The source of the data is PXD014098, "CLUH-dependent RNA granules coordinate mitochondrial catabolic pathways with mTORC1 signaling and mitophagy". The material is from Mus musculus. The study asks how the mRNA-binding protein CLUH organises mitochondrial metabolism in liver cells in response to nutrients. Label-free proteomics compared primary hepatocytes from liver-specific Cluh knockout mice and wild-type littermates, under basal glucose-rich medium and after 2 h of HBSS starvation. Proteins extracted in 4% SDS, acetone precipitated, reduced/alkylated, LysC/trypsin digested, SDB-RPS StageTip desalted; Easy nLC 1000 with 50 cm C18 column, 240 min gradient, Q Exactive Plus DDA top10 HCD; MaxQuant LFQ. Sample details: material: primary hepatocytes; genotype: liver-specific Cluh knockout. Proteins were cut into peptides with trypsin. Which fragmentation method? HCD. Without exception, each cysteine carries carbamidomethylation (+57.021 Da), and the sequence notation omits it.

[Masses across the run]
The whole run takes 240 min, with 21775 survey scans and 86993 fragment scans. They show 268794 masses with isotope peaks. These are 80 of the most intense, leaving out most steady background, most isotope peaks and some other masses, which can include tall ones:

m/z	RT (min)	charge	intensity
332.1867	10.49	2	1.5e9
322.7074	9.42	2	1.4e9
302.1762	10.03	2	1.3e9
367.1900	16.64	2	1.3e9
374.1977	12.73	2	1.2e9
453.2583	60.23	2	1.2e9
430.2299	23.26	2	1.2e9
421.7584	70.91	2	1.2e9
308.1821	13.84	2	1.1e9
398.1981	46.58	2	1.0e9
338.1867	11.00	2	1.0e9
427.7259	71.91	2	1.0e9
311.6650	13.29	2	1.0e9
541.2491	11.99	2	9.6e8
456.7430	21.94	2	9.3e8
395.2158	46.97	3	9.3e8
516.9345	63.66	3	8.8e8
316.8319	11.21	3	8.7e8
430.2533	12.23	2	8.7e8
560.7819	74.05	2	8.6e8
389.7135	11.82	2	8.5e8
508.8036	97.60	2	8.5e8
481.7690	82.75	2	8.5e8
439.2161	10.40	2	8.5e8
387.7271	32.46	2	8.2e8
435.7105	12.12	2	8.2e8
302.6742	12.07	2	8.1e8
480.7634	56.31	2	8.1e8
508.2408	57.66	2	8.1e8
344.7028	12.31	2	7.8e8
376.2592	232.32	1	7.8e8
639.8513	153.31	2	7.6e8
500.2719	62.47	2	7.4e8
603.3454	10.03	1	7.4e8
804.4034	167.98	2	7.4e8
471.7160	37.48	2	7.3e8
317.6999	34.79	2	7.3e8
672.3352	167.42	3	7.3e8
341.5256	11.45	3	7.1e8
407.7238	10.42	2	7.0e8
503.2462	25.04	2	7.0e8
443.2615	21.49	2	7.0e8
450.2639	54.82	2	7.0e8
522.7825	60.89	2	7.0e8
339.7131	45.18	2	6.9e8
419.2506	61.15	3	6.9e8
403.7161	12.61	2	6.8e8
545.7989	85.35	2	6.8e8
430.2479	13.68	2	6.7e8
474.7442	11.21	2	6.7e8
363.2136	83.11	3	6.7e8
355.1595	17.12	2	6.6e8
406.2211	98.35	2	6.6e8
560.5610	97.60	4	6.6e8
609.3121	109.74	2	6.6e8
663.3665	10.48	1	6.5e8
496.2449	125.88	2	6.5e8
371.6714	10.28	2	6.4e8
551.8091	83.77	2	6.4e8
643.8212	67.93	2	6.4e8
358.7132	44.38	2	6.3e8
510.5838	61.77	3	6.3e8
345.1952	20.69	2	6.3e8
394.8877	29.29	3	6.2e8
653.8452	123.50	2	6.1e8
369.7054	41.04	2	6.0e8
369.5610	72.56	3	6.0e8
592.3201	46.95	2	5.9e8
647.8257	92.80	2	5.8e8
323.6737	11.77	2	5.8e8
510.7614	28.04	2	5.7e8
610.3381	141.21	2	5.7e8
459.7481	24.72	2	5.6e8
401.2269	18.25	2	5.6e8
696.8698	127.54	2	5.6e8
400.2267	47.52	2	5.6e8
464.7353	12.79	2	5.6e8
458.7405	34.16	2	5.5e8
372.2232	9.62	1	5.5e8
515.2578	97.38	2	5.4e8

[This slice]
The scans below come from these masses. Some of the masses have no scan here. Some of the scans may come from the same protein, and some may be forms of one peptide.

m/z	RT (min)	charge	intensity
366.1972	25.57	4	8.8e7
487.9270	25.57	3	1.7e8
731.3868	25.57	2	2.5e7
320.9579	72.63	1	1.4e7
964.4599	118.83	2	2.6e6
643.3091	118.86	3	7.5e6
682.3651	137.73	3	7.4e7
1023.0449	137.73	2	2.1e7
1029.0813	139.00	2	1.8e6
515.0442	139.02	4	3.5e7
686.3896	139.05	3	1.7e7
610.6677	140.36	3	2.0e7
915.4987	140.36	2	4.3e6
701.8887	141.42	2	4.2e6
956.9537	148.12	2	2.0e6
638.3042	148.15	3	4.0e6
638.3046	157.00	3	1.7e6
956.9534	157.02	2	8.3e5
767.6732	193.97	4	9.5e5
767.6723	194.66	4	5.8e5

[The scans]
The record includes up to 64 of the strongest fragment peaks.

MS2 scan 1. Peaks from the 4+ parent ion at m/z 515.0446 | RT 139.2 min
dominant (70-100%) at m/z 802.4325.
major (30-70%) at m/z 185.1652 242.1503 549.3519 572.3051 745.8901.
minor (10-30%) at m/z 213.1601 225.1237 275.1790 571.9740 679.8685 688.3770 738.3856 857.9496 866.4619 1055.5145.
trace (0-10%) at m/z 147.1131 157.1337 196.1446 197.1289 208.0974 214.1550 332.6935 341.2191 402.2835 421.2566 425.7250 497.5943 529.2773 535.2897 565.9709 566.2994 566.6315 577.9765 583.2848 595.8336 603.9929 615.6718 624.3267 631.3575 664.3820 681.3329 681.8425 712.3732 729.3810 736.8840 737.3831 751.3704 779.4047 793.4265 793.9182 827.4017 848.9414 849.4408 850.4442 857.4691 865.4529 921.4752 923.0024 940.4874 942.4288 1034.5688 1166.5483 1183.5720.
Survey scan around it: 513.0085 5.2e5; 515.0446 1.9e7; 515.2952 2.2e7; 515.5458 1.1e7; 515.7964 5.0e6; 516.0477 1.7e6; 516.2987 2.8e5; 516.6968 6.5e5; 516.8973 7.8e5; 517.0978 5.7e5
Proposed peptide: IVLQIDNARLAADDFRVK [almost certain, 99%]
Matched peaks: y14++ (802.4325), a2 (185.1652), y13++ (745.8901), y4 (549.3519), int. LQ (242.1503), b2 (213.1601), y15++ (866.4619), y15-NH3++ (857.9496), y12++ (688.3770), y12-NH3++ (679.8685), y4++ (275.1790), y5 (664.3820), y14-NH3++ (793.9182), y7 (850.4442), y6 (779.4047), y14-H2O++ (793.4265), y16+++ (615.6718), y14+++ (535.2897), y13-NH3++ (737.3831), int. LQ-CO (214.1550), y11++ (631.3575), y5++ (332.6935), y13+++ (497.5943), y16++ (923.0024), y13-H2O++ (736.8840), y15+++ (577.9765), y8 (921.4752), int. VLQ (341.2191), y10++ (595.8336), y9 (1034.5688), y7++ (425.7250), y3 (402.2835), y1 (147.1131)

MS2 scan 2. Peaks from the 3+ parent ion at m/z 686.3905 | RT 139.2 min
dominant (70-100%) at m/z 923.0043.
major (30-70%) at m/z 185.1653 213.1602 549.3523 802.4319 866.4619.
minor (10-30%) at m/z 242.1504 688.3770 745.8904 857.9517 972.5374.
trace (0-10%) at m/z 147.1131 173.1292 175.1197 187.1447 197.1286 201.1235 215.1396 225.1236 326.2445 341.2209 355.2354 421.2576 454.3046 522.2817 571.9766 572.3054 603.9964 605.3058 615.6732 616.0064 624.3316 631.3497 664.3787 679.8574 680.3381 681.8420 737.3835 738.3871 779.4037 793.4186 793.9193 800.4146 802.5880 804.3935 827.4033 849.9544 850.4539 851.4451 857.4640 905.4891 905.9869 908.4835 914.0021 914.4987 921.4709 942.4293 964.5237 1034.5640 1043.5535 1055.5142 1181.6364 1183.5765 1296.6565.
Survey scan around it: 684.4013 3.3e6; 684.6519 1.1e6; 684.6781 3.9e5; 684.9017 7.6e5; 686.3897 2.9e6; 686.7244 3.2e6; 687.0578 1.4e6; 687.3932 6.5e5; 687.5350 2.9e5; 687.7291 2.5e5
The same neutral mass as scan 1, in a different charge state and at about the same time. Recurring here: that scan's y9, y11++, y12++, y13++, y14++, y15++, y16++ and y16+++.
Proposed peptide: IVLQIDNARLAADDFRVK [almost certain, 99%]
Matched peaks: y16++ (923.0043), a2 (185.1653), y14++ (802.4319), y15++ (866.4619), b2 (213.1602), y4 (549.3523), y13++ (745.8904), y15-NH3++ (857.9517), int. LQ (242.1504), y17++ (972.5374), y12++ (688.3770), y5 (664.3787), y16-NH3++ (914.4987), y16+++ M+1 (616.0064), y16+++ (615.6732), y15-H2O++ (857.4640), b3 (326.2445), y16-H2O++ (914.0021), y14-NH3++ (793.9193), b4 (454.3046), y1 (147.1131), int. VLQ (341.2209), y6 (779.4037), y11++ (631.3497), y12-NH3++ (679.8574), y13-NH3++ (737.3835), y9 (1034.5640), int. LQI (355.2354)

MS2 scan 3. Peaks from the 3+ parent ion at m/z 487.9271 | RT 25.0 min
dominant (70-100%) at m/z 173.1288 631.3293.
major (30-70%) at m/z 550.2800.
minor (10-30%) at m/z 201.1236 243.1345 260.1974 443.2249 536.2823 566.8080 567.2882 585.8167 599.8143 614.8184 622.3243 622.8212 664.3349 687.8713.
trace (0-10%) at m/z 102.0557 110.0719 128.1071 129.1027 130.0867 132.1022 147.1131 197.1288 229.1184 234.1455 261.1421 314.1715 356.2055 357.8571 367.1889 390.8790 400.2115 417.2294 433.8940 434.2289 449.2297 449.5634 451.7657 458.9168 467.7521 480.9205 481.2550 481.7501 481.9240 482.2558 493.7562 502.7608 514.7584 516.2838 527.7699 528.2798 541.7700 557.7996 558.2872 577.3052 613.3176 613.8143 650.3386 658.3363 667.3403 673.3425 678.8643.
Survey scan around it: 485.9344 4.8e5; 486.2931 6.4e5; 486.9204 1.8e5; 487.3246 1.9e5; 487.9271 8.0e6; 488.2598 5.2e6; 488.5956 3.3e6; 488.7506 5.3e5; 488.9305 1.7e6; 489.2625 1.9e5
Proposed peptide: SLETENRRLESK [almost certain, 99%]
Matched peaks: y10++ (631.3293), a2 (173.1288), y10-NH3++ (622.8212), y10-H2O++ (622.3243), y9++ (566.8080), int. LE (243.1345), b2 (201.1236), b10++ (614.8184), y11++ (687.8713), y1-H2O (129.1027), y11+++ (458.9168), y1 (147.1131), y2 (234.1455), precursor-NH3+++ (482.2558), precursor-H2O+++ (481.9240), E immonium (102.0557), y1-NH3 (130.0867), y7++ (451.7657), b11++ (658.3363), y9-H2O++ (557.7996), y11-H2O++ (678.8643), b8++ (493.7562), y8++ (516.2838)

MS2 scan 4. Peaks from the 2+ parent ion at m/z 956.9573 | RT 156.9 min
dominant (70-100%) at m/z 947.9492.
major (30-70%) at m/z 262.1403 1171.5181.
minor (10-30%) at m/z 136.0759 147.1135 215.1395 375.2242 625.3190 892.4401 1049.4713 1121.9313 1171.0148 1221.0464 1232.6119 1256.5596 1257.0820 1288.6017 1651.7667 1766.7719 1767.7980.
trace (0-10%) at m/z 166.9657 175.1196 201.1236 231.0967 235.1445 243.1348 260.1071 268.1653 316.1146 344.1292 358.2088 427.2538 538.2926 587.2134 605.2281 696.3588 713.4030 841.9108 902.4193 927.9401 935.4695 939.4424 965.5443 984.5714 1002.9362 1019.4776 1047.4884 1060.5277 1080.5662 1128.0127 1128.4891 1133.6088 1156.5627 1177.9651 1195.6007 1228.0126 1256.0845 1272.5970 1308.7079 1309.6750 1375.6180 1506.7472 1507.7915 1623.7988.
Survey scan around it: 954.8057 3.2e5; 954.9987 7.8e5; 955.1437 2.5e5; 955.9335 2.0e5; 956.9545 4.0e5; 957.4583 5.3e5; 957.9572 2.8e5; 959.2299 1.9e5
Proposed peptide: ETMQDLN(+0.98)DRLASYLDK [almost certain, 98%]
Matched peaks: precursor-H2O++ (947.9492), y2 (262.1403), y1 (147.1135), Y immonium (136.0759), b14 (1651.7667), y15++ (892.4401), b11 (1288.6017), b15 (1766.7719), y3 (375.2242), y5 (625.3190), y10 (1195.6007), y14++ (841.9108), y9 (1080.5662), y8 (965.5443), b12 (1375.6180), y4 (538.2926), b2 (231.0967), b5 (605.2281), b5-H2O (587.2134), y6 (696.3588), int. MQ (260.1071), b3-H2O (344.1292)

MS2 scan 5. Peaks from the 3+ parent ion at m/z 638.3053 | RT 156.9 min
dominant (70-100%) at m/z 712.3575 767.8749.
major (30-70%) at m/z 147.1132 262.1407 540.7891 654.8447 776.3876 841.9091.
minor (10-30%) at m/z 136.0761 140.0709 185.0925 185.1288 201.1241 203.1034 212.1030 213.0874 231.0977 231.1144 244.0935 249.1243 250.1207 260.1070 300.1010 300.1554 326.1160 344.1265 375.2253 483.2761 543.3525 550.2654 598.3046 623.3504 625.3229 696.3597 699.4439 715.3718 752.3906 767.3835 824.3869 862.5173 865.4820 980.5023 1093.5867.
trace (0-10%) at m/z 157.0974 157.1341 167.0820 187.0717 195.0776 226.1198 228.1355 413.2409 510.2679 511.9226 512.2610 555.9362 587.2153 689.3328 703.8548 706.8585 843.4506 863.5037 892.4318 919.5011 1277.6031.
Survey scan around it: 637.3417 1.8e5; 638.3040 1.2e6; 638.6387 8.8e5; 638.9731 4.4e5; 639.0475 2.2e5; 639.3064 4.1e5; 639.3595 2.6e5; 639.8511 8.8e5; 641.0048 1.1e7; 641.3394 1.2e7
Same neutral mass as scan 4, at another charge and at about the same time. The peaks in common include scan 4's b2, y1, y2, y3, y5, y6, y14++ and y15++.
Proposed peptide: ETMQDLN(+0.98)DRLASYLDK [almost certain, 99%]
Matched peaks: y12++ (712.3575), y13-NH3++ (767.8749), y13++ (776.3876), y11++ (654.8447), y9++ (540.7891), y14++ (841.9091), y1 (147.1132), y2 (262.1407), y10++ (598.3046), b2-H2O (213.0874), Y immonium (136.0761), int. MQ (260.1070), y13-H2O++ (767.3835), b3-H2O (344.1265), int. QD (244.0935), y5 (625.3229), a2 (203.1034), int. LA (185.1288), y8++ (483.2761), y6 (696.3597), b2 (231.0977), y3 (375.2253), b5-H2O (587.2153), int. LA-CO (157.1341), y15++ (892.4318)

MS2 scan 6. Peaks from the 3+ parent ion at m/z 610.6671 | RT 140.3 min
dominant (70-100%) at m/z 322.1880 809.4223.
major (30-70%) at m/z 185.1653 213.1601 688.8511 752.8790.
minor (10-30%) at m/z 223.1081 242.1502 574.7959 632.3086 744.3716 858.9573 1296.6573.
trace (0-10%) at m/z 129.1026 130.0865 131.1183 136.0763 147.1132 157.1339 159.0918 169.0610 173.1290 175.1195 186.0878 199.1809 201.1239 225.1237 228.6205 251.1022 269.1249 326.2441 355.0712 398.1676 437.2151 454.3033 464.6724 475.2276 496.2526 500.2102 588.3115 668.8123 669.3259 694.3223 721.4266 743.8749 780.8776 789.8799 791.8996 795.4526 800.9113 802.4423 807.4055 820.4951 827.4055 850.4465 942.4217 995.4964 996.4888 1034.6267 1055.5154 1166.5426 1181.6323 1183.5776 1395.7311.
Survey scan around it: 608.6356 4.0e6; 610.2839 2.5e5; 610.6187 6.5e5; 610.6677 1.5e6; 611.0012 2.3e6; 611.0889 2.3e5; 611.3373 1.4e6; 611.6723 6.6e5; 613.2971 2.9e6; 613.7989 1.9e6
Against scan 1, this peptide measures about 227.17 Da lighter. Shared peaks include scan 1's b2. Moved by the same mass: scan 1's y3 to 175.1195 (y1 here), y4 to 322.1880 (y2 here), y5 to 437.2151 (y3 here), y8 to 694.3223 (y6 here), y9 to 807.4055 (y7 here).
Proposed peptide: IVLQIDNARLAADDFR [almost certain, 99%]
Matched peaks: y14++ (809.4223), y2 (322.1880), a2 (185.1653), y12++ (688.8511), b2 (213.1601), y13++ (752.8790), y15++ (858.9573), y10++ (574.7959), y11++ (632.3086), y13-NH3++ (744.3716), int. LQ (242.1502), y3 (437.2151), y1 (175.1195), y13-H2O++ (743.8749), b3 (326.2441), b4 (454.3033), int. NA (186.0878), y14-NH3++ (800.9113), y6 (694.3223), y7 (807.4055), y15-NH3++ (850.4465)

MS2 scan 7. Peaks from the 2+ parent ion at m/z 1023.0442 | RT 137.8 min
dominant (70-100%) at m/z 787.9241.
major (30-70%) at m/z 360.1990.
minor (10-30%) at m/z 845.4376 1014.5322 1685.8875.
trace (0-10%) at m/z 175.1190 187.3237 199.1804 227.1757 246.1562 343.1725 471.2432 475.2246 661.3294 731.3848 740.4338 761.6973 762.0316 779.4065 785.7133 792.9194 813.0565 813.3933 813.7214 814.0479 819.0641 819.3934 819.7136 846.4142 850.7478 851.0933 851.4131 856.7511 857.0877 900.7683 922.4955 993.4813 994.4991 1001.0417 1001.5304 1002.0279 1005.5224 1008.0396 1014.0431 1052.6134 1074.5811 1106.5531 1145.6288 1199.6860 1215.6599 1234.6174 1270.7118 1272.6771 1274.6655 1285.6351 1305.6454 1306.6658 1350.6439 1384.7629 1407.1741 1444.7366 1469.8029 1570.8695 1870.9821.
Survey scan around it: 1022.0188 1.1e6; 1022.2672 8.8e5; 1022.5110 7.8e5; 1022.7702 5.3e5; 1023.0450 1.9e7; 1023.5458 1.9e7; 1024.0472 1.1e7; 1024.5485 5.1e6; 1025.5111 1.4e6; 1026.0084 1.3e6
Proposed peptide: IIEDLRAQIFANSVDNAR [almost certain, 99%]
Matched peaks: y14++ (787.9241), y3 (360.1990), b15 (1685.8875), precursor-NH3++ (1014.5322), y15++ (845.4376), precursor-H2O++ (1014.0431), y1 (175.1190), y9 (993.4813), y12 (1305.6454), y8 (846.4142), b6 (740.4338), b17 (1870.9821), y10 (1106.5531), b9 (1052.6134), y11 (1234.6174), b10 (1199.6860), y13++ (731.3848), y6 (661.3294), y4 (475.2246), y14-NH3++ (779.4065), b2 (227.1757), y3-NH3 (343.1725), b11 (1270.7118), b4 (471.2432), b14 (1570.8695), a2 (199.1804), y2 (246.1562), b12 (1384.7629), b8-NH3 (922.4955), y13-NH3 (1444.7366)

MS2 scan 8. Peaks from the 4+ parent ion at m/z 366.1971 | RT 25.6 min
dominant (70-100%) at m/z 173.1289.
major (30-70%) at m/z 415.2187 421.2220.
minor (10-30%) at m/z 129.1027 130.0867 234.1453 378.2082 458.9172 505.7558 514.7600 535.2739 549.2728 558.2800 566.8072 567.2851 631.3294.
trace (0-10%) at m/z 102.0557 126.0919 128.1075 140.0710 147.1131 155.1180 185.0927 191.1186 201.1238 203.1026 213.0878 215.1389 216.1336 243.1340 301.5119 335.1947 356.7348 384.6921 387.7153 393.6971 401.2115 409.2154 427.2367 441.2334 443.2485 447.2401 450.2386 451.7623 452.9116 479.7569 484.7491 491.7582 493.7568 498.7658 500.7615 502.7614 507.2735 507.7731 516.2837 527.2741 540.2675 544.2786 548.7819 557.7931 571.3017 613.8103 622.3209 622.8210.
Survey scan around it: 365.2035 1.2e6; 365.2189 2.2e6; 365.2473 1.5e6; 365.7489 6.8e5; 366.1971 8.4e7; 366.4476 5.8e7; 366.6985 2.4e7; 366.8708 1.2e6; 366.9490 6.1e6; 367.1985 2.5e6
The same neutral mass as scan 3, in a different charge state. Recurring here: scan 3's b8++, y1, y2, y7++, y8++, y9++, y10++ and y11+++.
Proposed peptide: SLETENRRLESK [almost certain, 99%]
Matched peaks: a2 (173.1289), y10+++ (421.2220), y9++ (566.8072), y1-H2O (129.1027), y10++ (631.3294), y2 (234.1453), y9+++ (378.2082), y1-NH3 (130.0867), y11+++ (458.9172), y1 (147.1131), E immonium (102.0557), b2 (201.1238), y7++ (451.7623), y10-NH3++ (622.8210), y8-NH3++ (507.7731), y8++ (516.2837), int. LE-CO (215.1389), y10-H2O++ (622.3209), y7-NH3++ (443.2485), int. LE (243.1340), y2-H2O (216.1336), y7+++ (301.5119), y8-H2O++ (507.2735), b8++ (493.7568), b8-H2O++ (484.7491)

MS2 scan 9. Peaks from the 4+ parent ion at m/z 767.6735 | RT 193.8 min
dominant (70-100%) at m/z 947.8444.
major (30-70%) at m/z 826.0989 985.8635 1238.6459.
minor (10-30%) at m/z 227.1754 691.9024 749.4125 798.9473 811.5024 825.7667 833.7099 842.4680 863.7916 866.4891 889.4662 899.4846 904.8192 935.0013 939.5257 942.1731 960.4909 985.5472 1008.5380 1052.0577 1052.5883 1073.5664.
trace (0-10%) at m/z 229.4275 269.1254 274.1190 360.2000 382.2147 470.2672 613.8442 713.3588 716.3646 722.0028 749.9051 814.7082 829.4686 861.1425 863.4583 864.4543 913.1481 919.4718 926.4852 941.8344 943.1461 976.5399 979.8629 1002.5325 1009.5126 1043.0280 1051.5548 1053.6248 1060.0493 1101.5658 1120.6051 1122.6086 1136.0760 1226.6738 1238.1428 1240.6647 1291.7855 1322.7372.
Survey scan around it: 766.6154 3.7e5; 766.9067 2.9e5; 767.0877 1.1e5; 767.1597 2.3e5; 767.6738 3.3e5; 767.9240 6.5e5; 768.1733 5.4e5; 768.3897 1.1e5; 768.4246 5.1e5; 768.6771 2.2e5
Proposed peptide: IIEDLRAQIFANSVDNARIVLQIDNAR [almost certain, 99%]
Matched peaks: y25+++ (947.8444), y16++ (899.4846), y17++ (935.0013), y23+++ (866.4891), y13++ (749.4125), y26+++ (985.5472), y18++ (1008.5380), b2 (227.1754), b8 (939.5257), y14++ (798.9473), y15++ (842.4680), y12++ (691.9024), y24+++ (904.8192), y3 (360.2000), b8++ (470.2672), y20-NH3++ (1120.6051), y7 (829.4686), y17-NH3++ (926.4852), y6 (716.3646), b22++ (1240.6647)

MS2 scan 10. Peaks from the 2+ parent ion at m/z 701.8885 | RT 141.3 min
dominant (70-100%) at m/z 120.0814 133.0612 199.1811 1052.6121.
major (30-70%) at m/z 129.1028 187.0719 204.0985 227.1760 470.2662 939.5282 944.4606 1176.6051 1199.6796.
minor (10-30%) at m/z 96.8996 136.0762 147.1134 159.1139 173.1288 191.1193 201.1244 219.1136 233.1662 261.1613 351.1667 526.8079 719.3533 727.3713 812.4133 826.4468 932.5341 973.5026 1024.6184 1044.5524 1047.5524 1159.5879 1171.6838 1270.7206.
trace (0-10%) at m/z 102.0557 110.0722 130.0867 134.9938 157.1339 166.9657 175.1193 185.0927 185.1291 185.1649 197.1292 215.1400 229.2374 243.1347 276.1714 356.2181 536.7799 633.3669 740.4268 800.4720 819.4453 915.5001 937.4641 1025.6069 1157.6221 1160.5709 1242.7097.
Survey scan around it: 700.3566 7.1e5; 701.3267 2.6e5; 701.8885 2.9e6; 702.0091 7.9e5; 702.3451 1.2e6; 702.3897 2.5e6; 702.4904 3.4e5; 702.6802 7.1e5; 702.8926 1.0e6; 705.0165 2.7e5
Against scan 7, this peptide measures about 642.31 Da lighter. Shared peaks include scan 7's b2, b6, b9, b10 and b11. Moved by the same mass: scan 7's y8 to 204.0985 (y2 here), y9 to 351.1667 (y3 here).
Proposed peptide: IIEDLRAQIFAN [almost certain, 99%]
Matched peaks: a2 (199.1811), F immonium (120.0814), y1 (133.0612), b9 (1052.6121), b8 (939.5282), y2 (204.0985), b10 (1199.6796), y10 (1176.6051), b2 (227.1760), b8++ (470.2662), y2-NH3 (187.0719), a9 (1024.6184), int. FA (219.1136), b11 (1270.7206), y10-NH3 (1159.5879), y3 (351.1667), y8 (932.5341), int. IF (261.1613), a10 (1171.6838), int. FA-CO (191.1193), y9 (1047.5524), int. IF-CO (233.1662), b9++ (526.8079), b6 (740.4268), y8-NH3 (915.5001), int. IE-CO (215.1400), y7 (819.4453), E immonium (102.0557), b3 (356.2181), int. IE (243.1347)

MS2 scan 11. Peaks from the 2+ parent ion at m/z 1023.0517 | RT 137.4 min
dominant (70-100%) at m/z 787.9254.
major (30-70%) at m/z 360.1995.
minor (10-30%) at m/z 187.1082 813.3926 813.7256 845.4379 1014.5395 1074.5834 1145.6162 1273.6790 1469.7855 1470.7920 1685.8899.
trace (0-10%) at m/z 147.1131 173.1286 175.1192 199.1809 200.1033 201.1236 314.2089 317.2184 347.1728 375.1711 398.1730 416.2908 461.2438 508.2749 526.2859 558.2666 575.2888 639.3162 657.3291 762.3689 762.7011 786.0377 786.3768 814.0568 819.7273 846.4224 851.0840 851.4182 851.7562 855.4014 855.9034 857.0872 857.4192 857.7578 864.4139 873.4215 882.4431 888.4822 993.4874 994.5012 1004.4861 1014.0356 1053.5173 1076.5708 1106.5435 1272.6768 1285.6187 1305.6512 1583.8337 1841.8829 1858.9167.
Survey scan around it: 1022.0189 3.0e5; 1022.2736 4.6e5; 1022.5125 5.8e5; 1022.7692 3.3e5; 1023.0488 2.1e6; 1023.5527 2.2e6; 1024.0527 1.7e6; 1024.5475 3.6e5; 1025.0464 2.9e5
Same precursor as scan 7 and at about the same time. The peaks in common include scan 7's b15, y1, y3, y12, y14++ and y15++.
Proposed peptide: IIEDLRAQIFANSVDNAR [highly likely, 90%]
Matched peaks: y14++ (787.9254), y3 (360.1995), b15 (1685.8899), precursor-NH3++ (1014.5395), y15++ (845.4379), y1 (175.1192), precursor-H2O++ (1014.0356), y12 (1305.6512), a2 (199.1809)
Likely interfering peptide: TVLM(+15.99)NPNIASVQTNEVGLK (2+, m/z 1022.54): y1 (147.1131), b2 (201.1236), b3 (314.2089), y3 (317.2184), y4 (416.2908), b4 (461.2438), b5 (575.2888), y8 (888.4822), y10 (1074.5834), y11 (1145.6162), y15 (1583.8337)

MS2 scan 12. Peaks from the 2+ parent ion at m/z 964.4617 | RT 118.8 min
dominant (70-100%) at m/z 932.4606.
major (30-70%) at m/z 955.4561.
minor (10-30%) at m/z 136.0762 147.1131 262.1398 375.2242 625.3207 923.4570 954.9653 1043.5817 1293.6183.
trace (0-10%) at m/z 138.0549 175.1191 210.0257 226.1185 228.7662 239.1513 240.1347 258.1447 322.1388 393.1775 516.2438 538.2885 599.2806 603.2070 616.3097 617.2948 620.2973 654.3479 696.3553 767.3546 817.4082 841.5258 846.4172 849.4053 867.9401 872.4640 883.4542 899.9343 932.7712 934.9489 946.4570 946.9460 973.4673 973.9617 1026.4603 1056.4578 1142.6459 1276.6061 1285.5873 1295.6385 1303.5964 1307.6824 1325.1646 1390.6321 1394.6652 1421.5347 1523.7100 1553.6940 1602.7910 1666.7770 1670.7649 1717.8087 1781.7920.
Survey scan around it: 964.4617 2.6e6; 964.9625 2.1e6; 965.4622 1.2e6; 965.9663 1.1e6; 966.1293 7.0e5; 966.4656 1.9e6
Compared with scan 4, this peptide measures about 15.01 Da heavier. Shared peaks include scan 4's y1, y2, y3, y4, y5 and y6. Shifted by that mass, divided by the ion's charge: scan 4's b11 to 1303.5964, b12 to 1390.6321, b14 to 1666.7770, b15 to 1781.7920, y14++ to 849.4053.
Proposed peptide: ETM(+15.99)QDLNDRLASYLDK [almost certain, 99%]
Matched peaks: precursor-CH4SO++ (932.4606), precursor-H2O++ (955.4561), y2 (262.1398), y1 (147.1131), y5 (625.3207), Y immonium (136.0762), y3 (375.2242), b14 (1666.7770), b11 (1303.5964), y4 (538.2885), y15++ (899.9343), y14++ (849.4053), int. ASY (322.1388), b15 (1781.7920), b15-CH4SO (1717.8087), y14-CH4SO++ (817.4082), b5-H2O (603.2070), y6 (696.3553), y15-CH4SO++ (867.9401), y11++ (654.3479), b11-H2O (1285.5873), b12 (1390.6321), b13 (1553.6940)

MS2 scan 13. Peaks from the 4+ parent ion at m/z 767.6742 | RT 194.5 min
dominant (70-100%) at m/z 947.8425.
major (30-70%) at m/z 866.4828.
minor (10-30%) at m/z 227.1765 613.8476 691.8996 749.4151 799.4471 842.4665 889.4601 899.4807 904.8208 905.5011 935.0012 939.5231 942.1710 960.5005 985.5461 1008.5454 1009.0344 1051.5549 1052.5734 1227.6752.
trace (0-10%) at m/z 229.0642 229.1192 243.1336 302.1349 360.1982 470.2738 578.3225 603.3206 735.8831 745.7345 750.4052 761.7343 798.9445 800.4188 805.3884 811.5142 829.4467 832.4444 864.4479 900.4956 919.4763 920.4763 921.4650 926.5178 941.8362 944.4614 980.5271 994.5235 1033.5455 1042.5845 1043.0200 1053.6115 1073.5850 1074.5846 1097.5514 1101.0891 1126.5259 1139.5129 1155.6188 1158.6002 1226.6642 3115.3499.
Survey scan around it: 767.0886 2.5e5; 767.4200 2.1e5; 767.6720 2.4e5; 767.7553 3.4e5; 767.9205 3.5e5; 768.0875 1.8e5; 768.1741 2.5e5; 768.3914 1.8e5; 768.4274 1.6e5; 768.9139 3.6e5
Same precursor as scan 9. The peaks in common include scan 9's y15++, y16++, y17++, y18++, y23+++, y24+++, y25+++ and y26+++.
Proposed peptide: IIEDLRAQIFANSVDNARIVLQIDNAR [almost certain, 99%]
Matched peaks: y25+++ (947.8425), y23+++ (866.4828), y26+++ (985.5461), y16++ (899.4807), y15++ (842.4665), y13++ (749.4151), b2 (227.1765), y24+++ (904.8208), y17++ (935.0012), y18++ (1008.5454), b8 (939.5231), y12++ (691.8996), y14++ M+1 (799.4471), y14++ (798.9445), y3 (360.1982), y7 (829.4467), y21-H2O++ (1155.6188), int. SVD (302.1349), int. DL (229.1192), b8++ (470.2738), int. IE (243.1336)

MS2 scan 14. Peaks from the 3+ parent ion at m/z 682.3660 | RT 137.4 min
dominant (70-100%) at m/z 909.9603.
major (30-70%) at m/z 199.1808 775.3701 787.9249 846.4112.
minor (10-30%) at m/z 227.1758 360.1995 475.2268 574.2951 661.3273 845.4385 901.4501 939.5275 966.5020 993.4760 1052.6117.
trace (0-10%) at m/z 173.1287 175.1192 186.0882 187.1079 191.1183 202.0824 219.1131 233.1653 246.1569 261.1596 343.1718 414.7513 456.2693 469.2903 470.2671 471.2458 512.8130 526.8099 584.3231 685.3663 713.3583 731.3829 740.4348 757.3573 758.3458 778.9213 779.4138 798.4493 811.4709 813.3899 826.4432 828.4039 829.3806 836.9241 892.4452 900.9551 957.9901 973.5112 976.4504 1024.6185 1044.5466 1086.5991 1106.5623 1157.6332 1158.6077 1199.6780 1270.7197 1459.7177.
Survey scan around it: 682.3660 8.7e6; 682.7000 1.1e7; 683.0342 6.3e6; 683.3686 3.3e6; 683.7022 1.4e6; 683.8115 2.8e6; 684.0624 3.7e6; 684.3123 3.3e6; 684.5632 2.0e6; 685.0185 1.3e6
The same neutral mass as scan 7, at another charge and at about the same time. Recurring here: scan 7's y4, y6, y8, y9, y10, y13++, y14++ and y15++.
Proposed peptide: IIEDLRAQIFANSVDNAR [almost certain, 99%]
Matched peaks: y16++ (909.9603), a2 (199.1808), y14++ (787.9249), y8 (846.4112), y7 (775.3701), y17++ (966.5020), y16-NH3++ (901.4501), b8 (939.5275), b9 (1052.6117), y6 (661.3273), b2 (227.1758), y3 (360.1995), y15++ (845.4385), y4 (475.2268), y9 (993.4760), y5 (574.2951), y16-H2O++ (900.9551), b8++ (470.2671), y14-NH3++ (779.4138), y17-NH3++ (957.9901), y7-NH3 (758.3458), b10 (1199.6780), a9 (1024.6185), y8-NH3 (829.3806), y1 (175.1192), b11 (1270.7197), y13++ (731.3829), y15-NH3++ (836.9241), y10 (1106.5623), b9++ (526.8099), y9-NH3 (976.4504), int. FA-CO (191.1183), int. FA (219.1131), int. SV (187.1079), int. LRAQ (469.2903), y8-H2O (828.4039), int. NS (202.0824), int. IF-CO (233.1653), b6 (740.4348), int. AN (186.0882), y2 (246.1569), y3-NH3 (343.1718), int. IF (261.1596), b7 (811.4709), y14-H2O++ (778.9213), y7-H2O (757.3573), b4 (471.2458)

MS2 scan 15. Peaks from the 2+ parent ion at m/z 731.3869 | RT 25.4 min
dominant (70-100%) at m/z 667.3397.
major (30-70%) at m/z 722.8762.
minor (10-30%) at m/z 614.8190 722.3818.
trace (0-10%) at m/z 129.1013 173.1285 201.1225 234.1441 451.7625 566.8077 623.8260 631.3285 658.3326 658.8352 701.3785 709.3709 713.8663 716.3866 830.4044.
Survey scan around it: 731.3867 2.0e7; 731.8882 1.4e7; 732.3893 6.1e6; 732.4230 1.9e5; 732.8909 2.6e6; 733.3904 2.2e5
Same neutral mass as scan 8, in a different charge state and at about the same time. Recurring here: that scan's b2, y2, y7++, y9++ and y10++.
Proposed peptide: SLETENRRLESK [almost certain, 99%]
Matched peaks: precursor-NH3++ (722.8762), precursor-H2O++ (722.3818), b10++ (614.8190), y9++ (566.8077), y7++ (451.7625), b11++ M+1 (658.8352), b11++ (658.3326), a2 (173.1285), b2 (201.1225), y2 (234.1441), y1-H2O (129.1013), y10++ (631.3285), b7 (830.4044)

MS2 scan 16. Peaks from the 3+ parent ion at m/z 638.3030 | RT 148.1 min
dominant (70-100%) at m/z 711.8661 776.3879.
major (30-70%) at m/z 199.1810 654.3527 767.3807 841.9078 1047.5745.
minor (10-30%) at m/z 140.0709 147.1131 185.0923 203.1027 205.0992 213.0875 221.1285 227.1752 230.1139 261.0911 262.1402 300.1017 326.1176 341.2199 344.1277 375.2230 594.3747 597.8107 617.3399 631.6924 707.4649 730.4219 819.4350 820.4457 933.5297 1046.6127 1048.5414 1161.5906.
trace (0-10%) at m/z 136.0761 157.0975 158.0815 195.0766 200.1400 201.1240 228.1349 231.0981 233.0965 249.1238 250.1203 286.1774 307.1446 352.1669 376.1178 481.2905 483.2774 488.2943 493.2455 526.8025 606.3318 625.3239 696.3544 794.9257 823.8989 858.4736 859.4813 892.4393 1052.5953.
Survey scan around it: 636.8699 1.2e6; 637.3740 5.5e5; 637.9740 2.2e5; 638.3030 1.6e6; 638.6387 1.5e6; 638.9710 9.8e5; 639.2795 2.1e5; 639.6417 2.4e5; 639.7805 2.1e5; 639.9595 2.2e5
The same precursor as scan 5, but 9 min earlier. A modification may sit on another residue here, which would move the fragments between the two sites. Shared peaks include that scan's y2, y3, y5, y6, y8++, y13++, y14++ and y15++.
Proposed peptide: ETMQ(+0.98)DLNDRLASYLDK [almost certain, 99%]
Matched peaks: y12++ (711.8661), y13++ (776.3879), y14++ (841.9078), y11++ (654.3527), y13-H2O++ (767.3807), y1 (147.1131), y10++ (597.8107), y2 (262.1402), b2-H2O (213.0875), int. MQ(+0.98) (261.0911), b3-H2O (344.1277), a2 (203.1027), y3 (375.2230), int. TM-CO (205.0992), Y immonium (136.0761), int. TM (233.0965), int. LN (228.1349), b2 (231.0981), y5 (625.3239), y6 (696.3544), y8++ (483.2774), int. LN-CO (200.1400), y15++ (892.4393), int. MQ(+0.98)D (376.1178)

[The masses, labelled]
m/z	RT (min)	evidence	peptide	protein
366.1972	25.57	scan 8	SLETENRRLESK	Krt18 (or a close relative)
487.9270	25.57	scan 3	SLETENRRLESK	Krt18 (or a close relative)
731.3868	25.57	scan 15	SLETENRRLESK	Krt18 (or a close relative)
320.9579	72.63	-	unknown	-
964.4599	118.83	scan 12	ETM(+15.99)QDLNDRLASYLDK	Krt18 (or a close relative)
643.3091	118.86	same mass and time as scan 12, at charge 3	ETM(+15.99)QDLNDRLASYLDK	Krt18 (or a close relative)
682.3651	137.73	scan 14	IIEDLRAQIFANSVDNAR	Krt18 (or a close relative)
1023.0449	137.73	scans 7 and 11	IIEDLRAQIFANSVDNAR	Krt18 (or a close relative)
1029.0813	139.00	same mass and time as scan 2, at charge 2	IVLQIDNARLAADDFRVK	Krt18 (or a close relative)
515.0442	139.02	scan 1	IVLQIDNARLAADDFRVK	Krt18 (or a close relative)
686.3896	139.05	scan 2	IVLQIDNARLAADDFRVK	Krt18 (or a close relative)
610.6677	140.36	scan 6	IVLQIDNARLAADDFR	Krt18 (or a close relative)
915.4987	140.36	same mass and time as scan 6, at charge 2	IVLQIDNARLAADDFR	Krt18 (or a close relative)
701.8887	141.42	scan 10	IIEDLRAQIFAN	Krt18 (or a close relative)
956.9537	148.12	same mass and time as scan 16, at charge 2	ETMQ(+0.98)DLNDRLASYLDK	Krt18 (or a close relative)
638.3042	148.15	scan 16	ETMQ(+0.98)DLNDRLASYLDK	Krt18 (or a close relative)
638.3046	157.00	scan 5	ETMQDLN(+0.98)DRLASYLDK	Krt18 (or a close relative)
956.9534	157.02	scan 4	ETMQDLN(+0.98)DRLASYLDK	Krt18 (or a close relative)
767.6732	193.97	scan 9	IIEDLRAQIFANSVDNARIVLQIDNAR	Krt18 (or a close relative)
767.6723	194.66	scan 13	IIEDLRAQIFANSVDNARIVLQIDNAR	Krt18 (or a close relative)

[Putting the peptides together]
- Scans 1, 2, 3, 4, 5, 6, 7, 8, 9, 10, 11, 12, 13, 14, 15 and 16: 7 peptides of Keratin, type I cytoskeletal 18 (Krt18, P05784). These scans cover residues 74-89, 92-103 and 125-160 of its 423 residues. 1 of the peptides could also come from a close relative.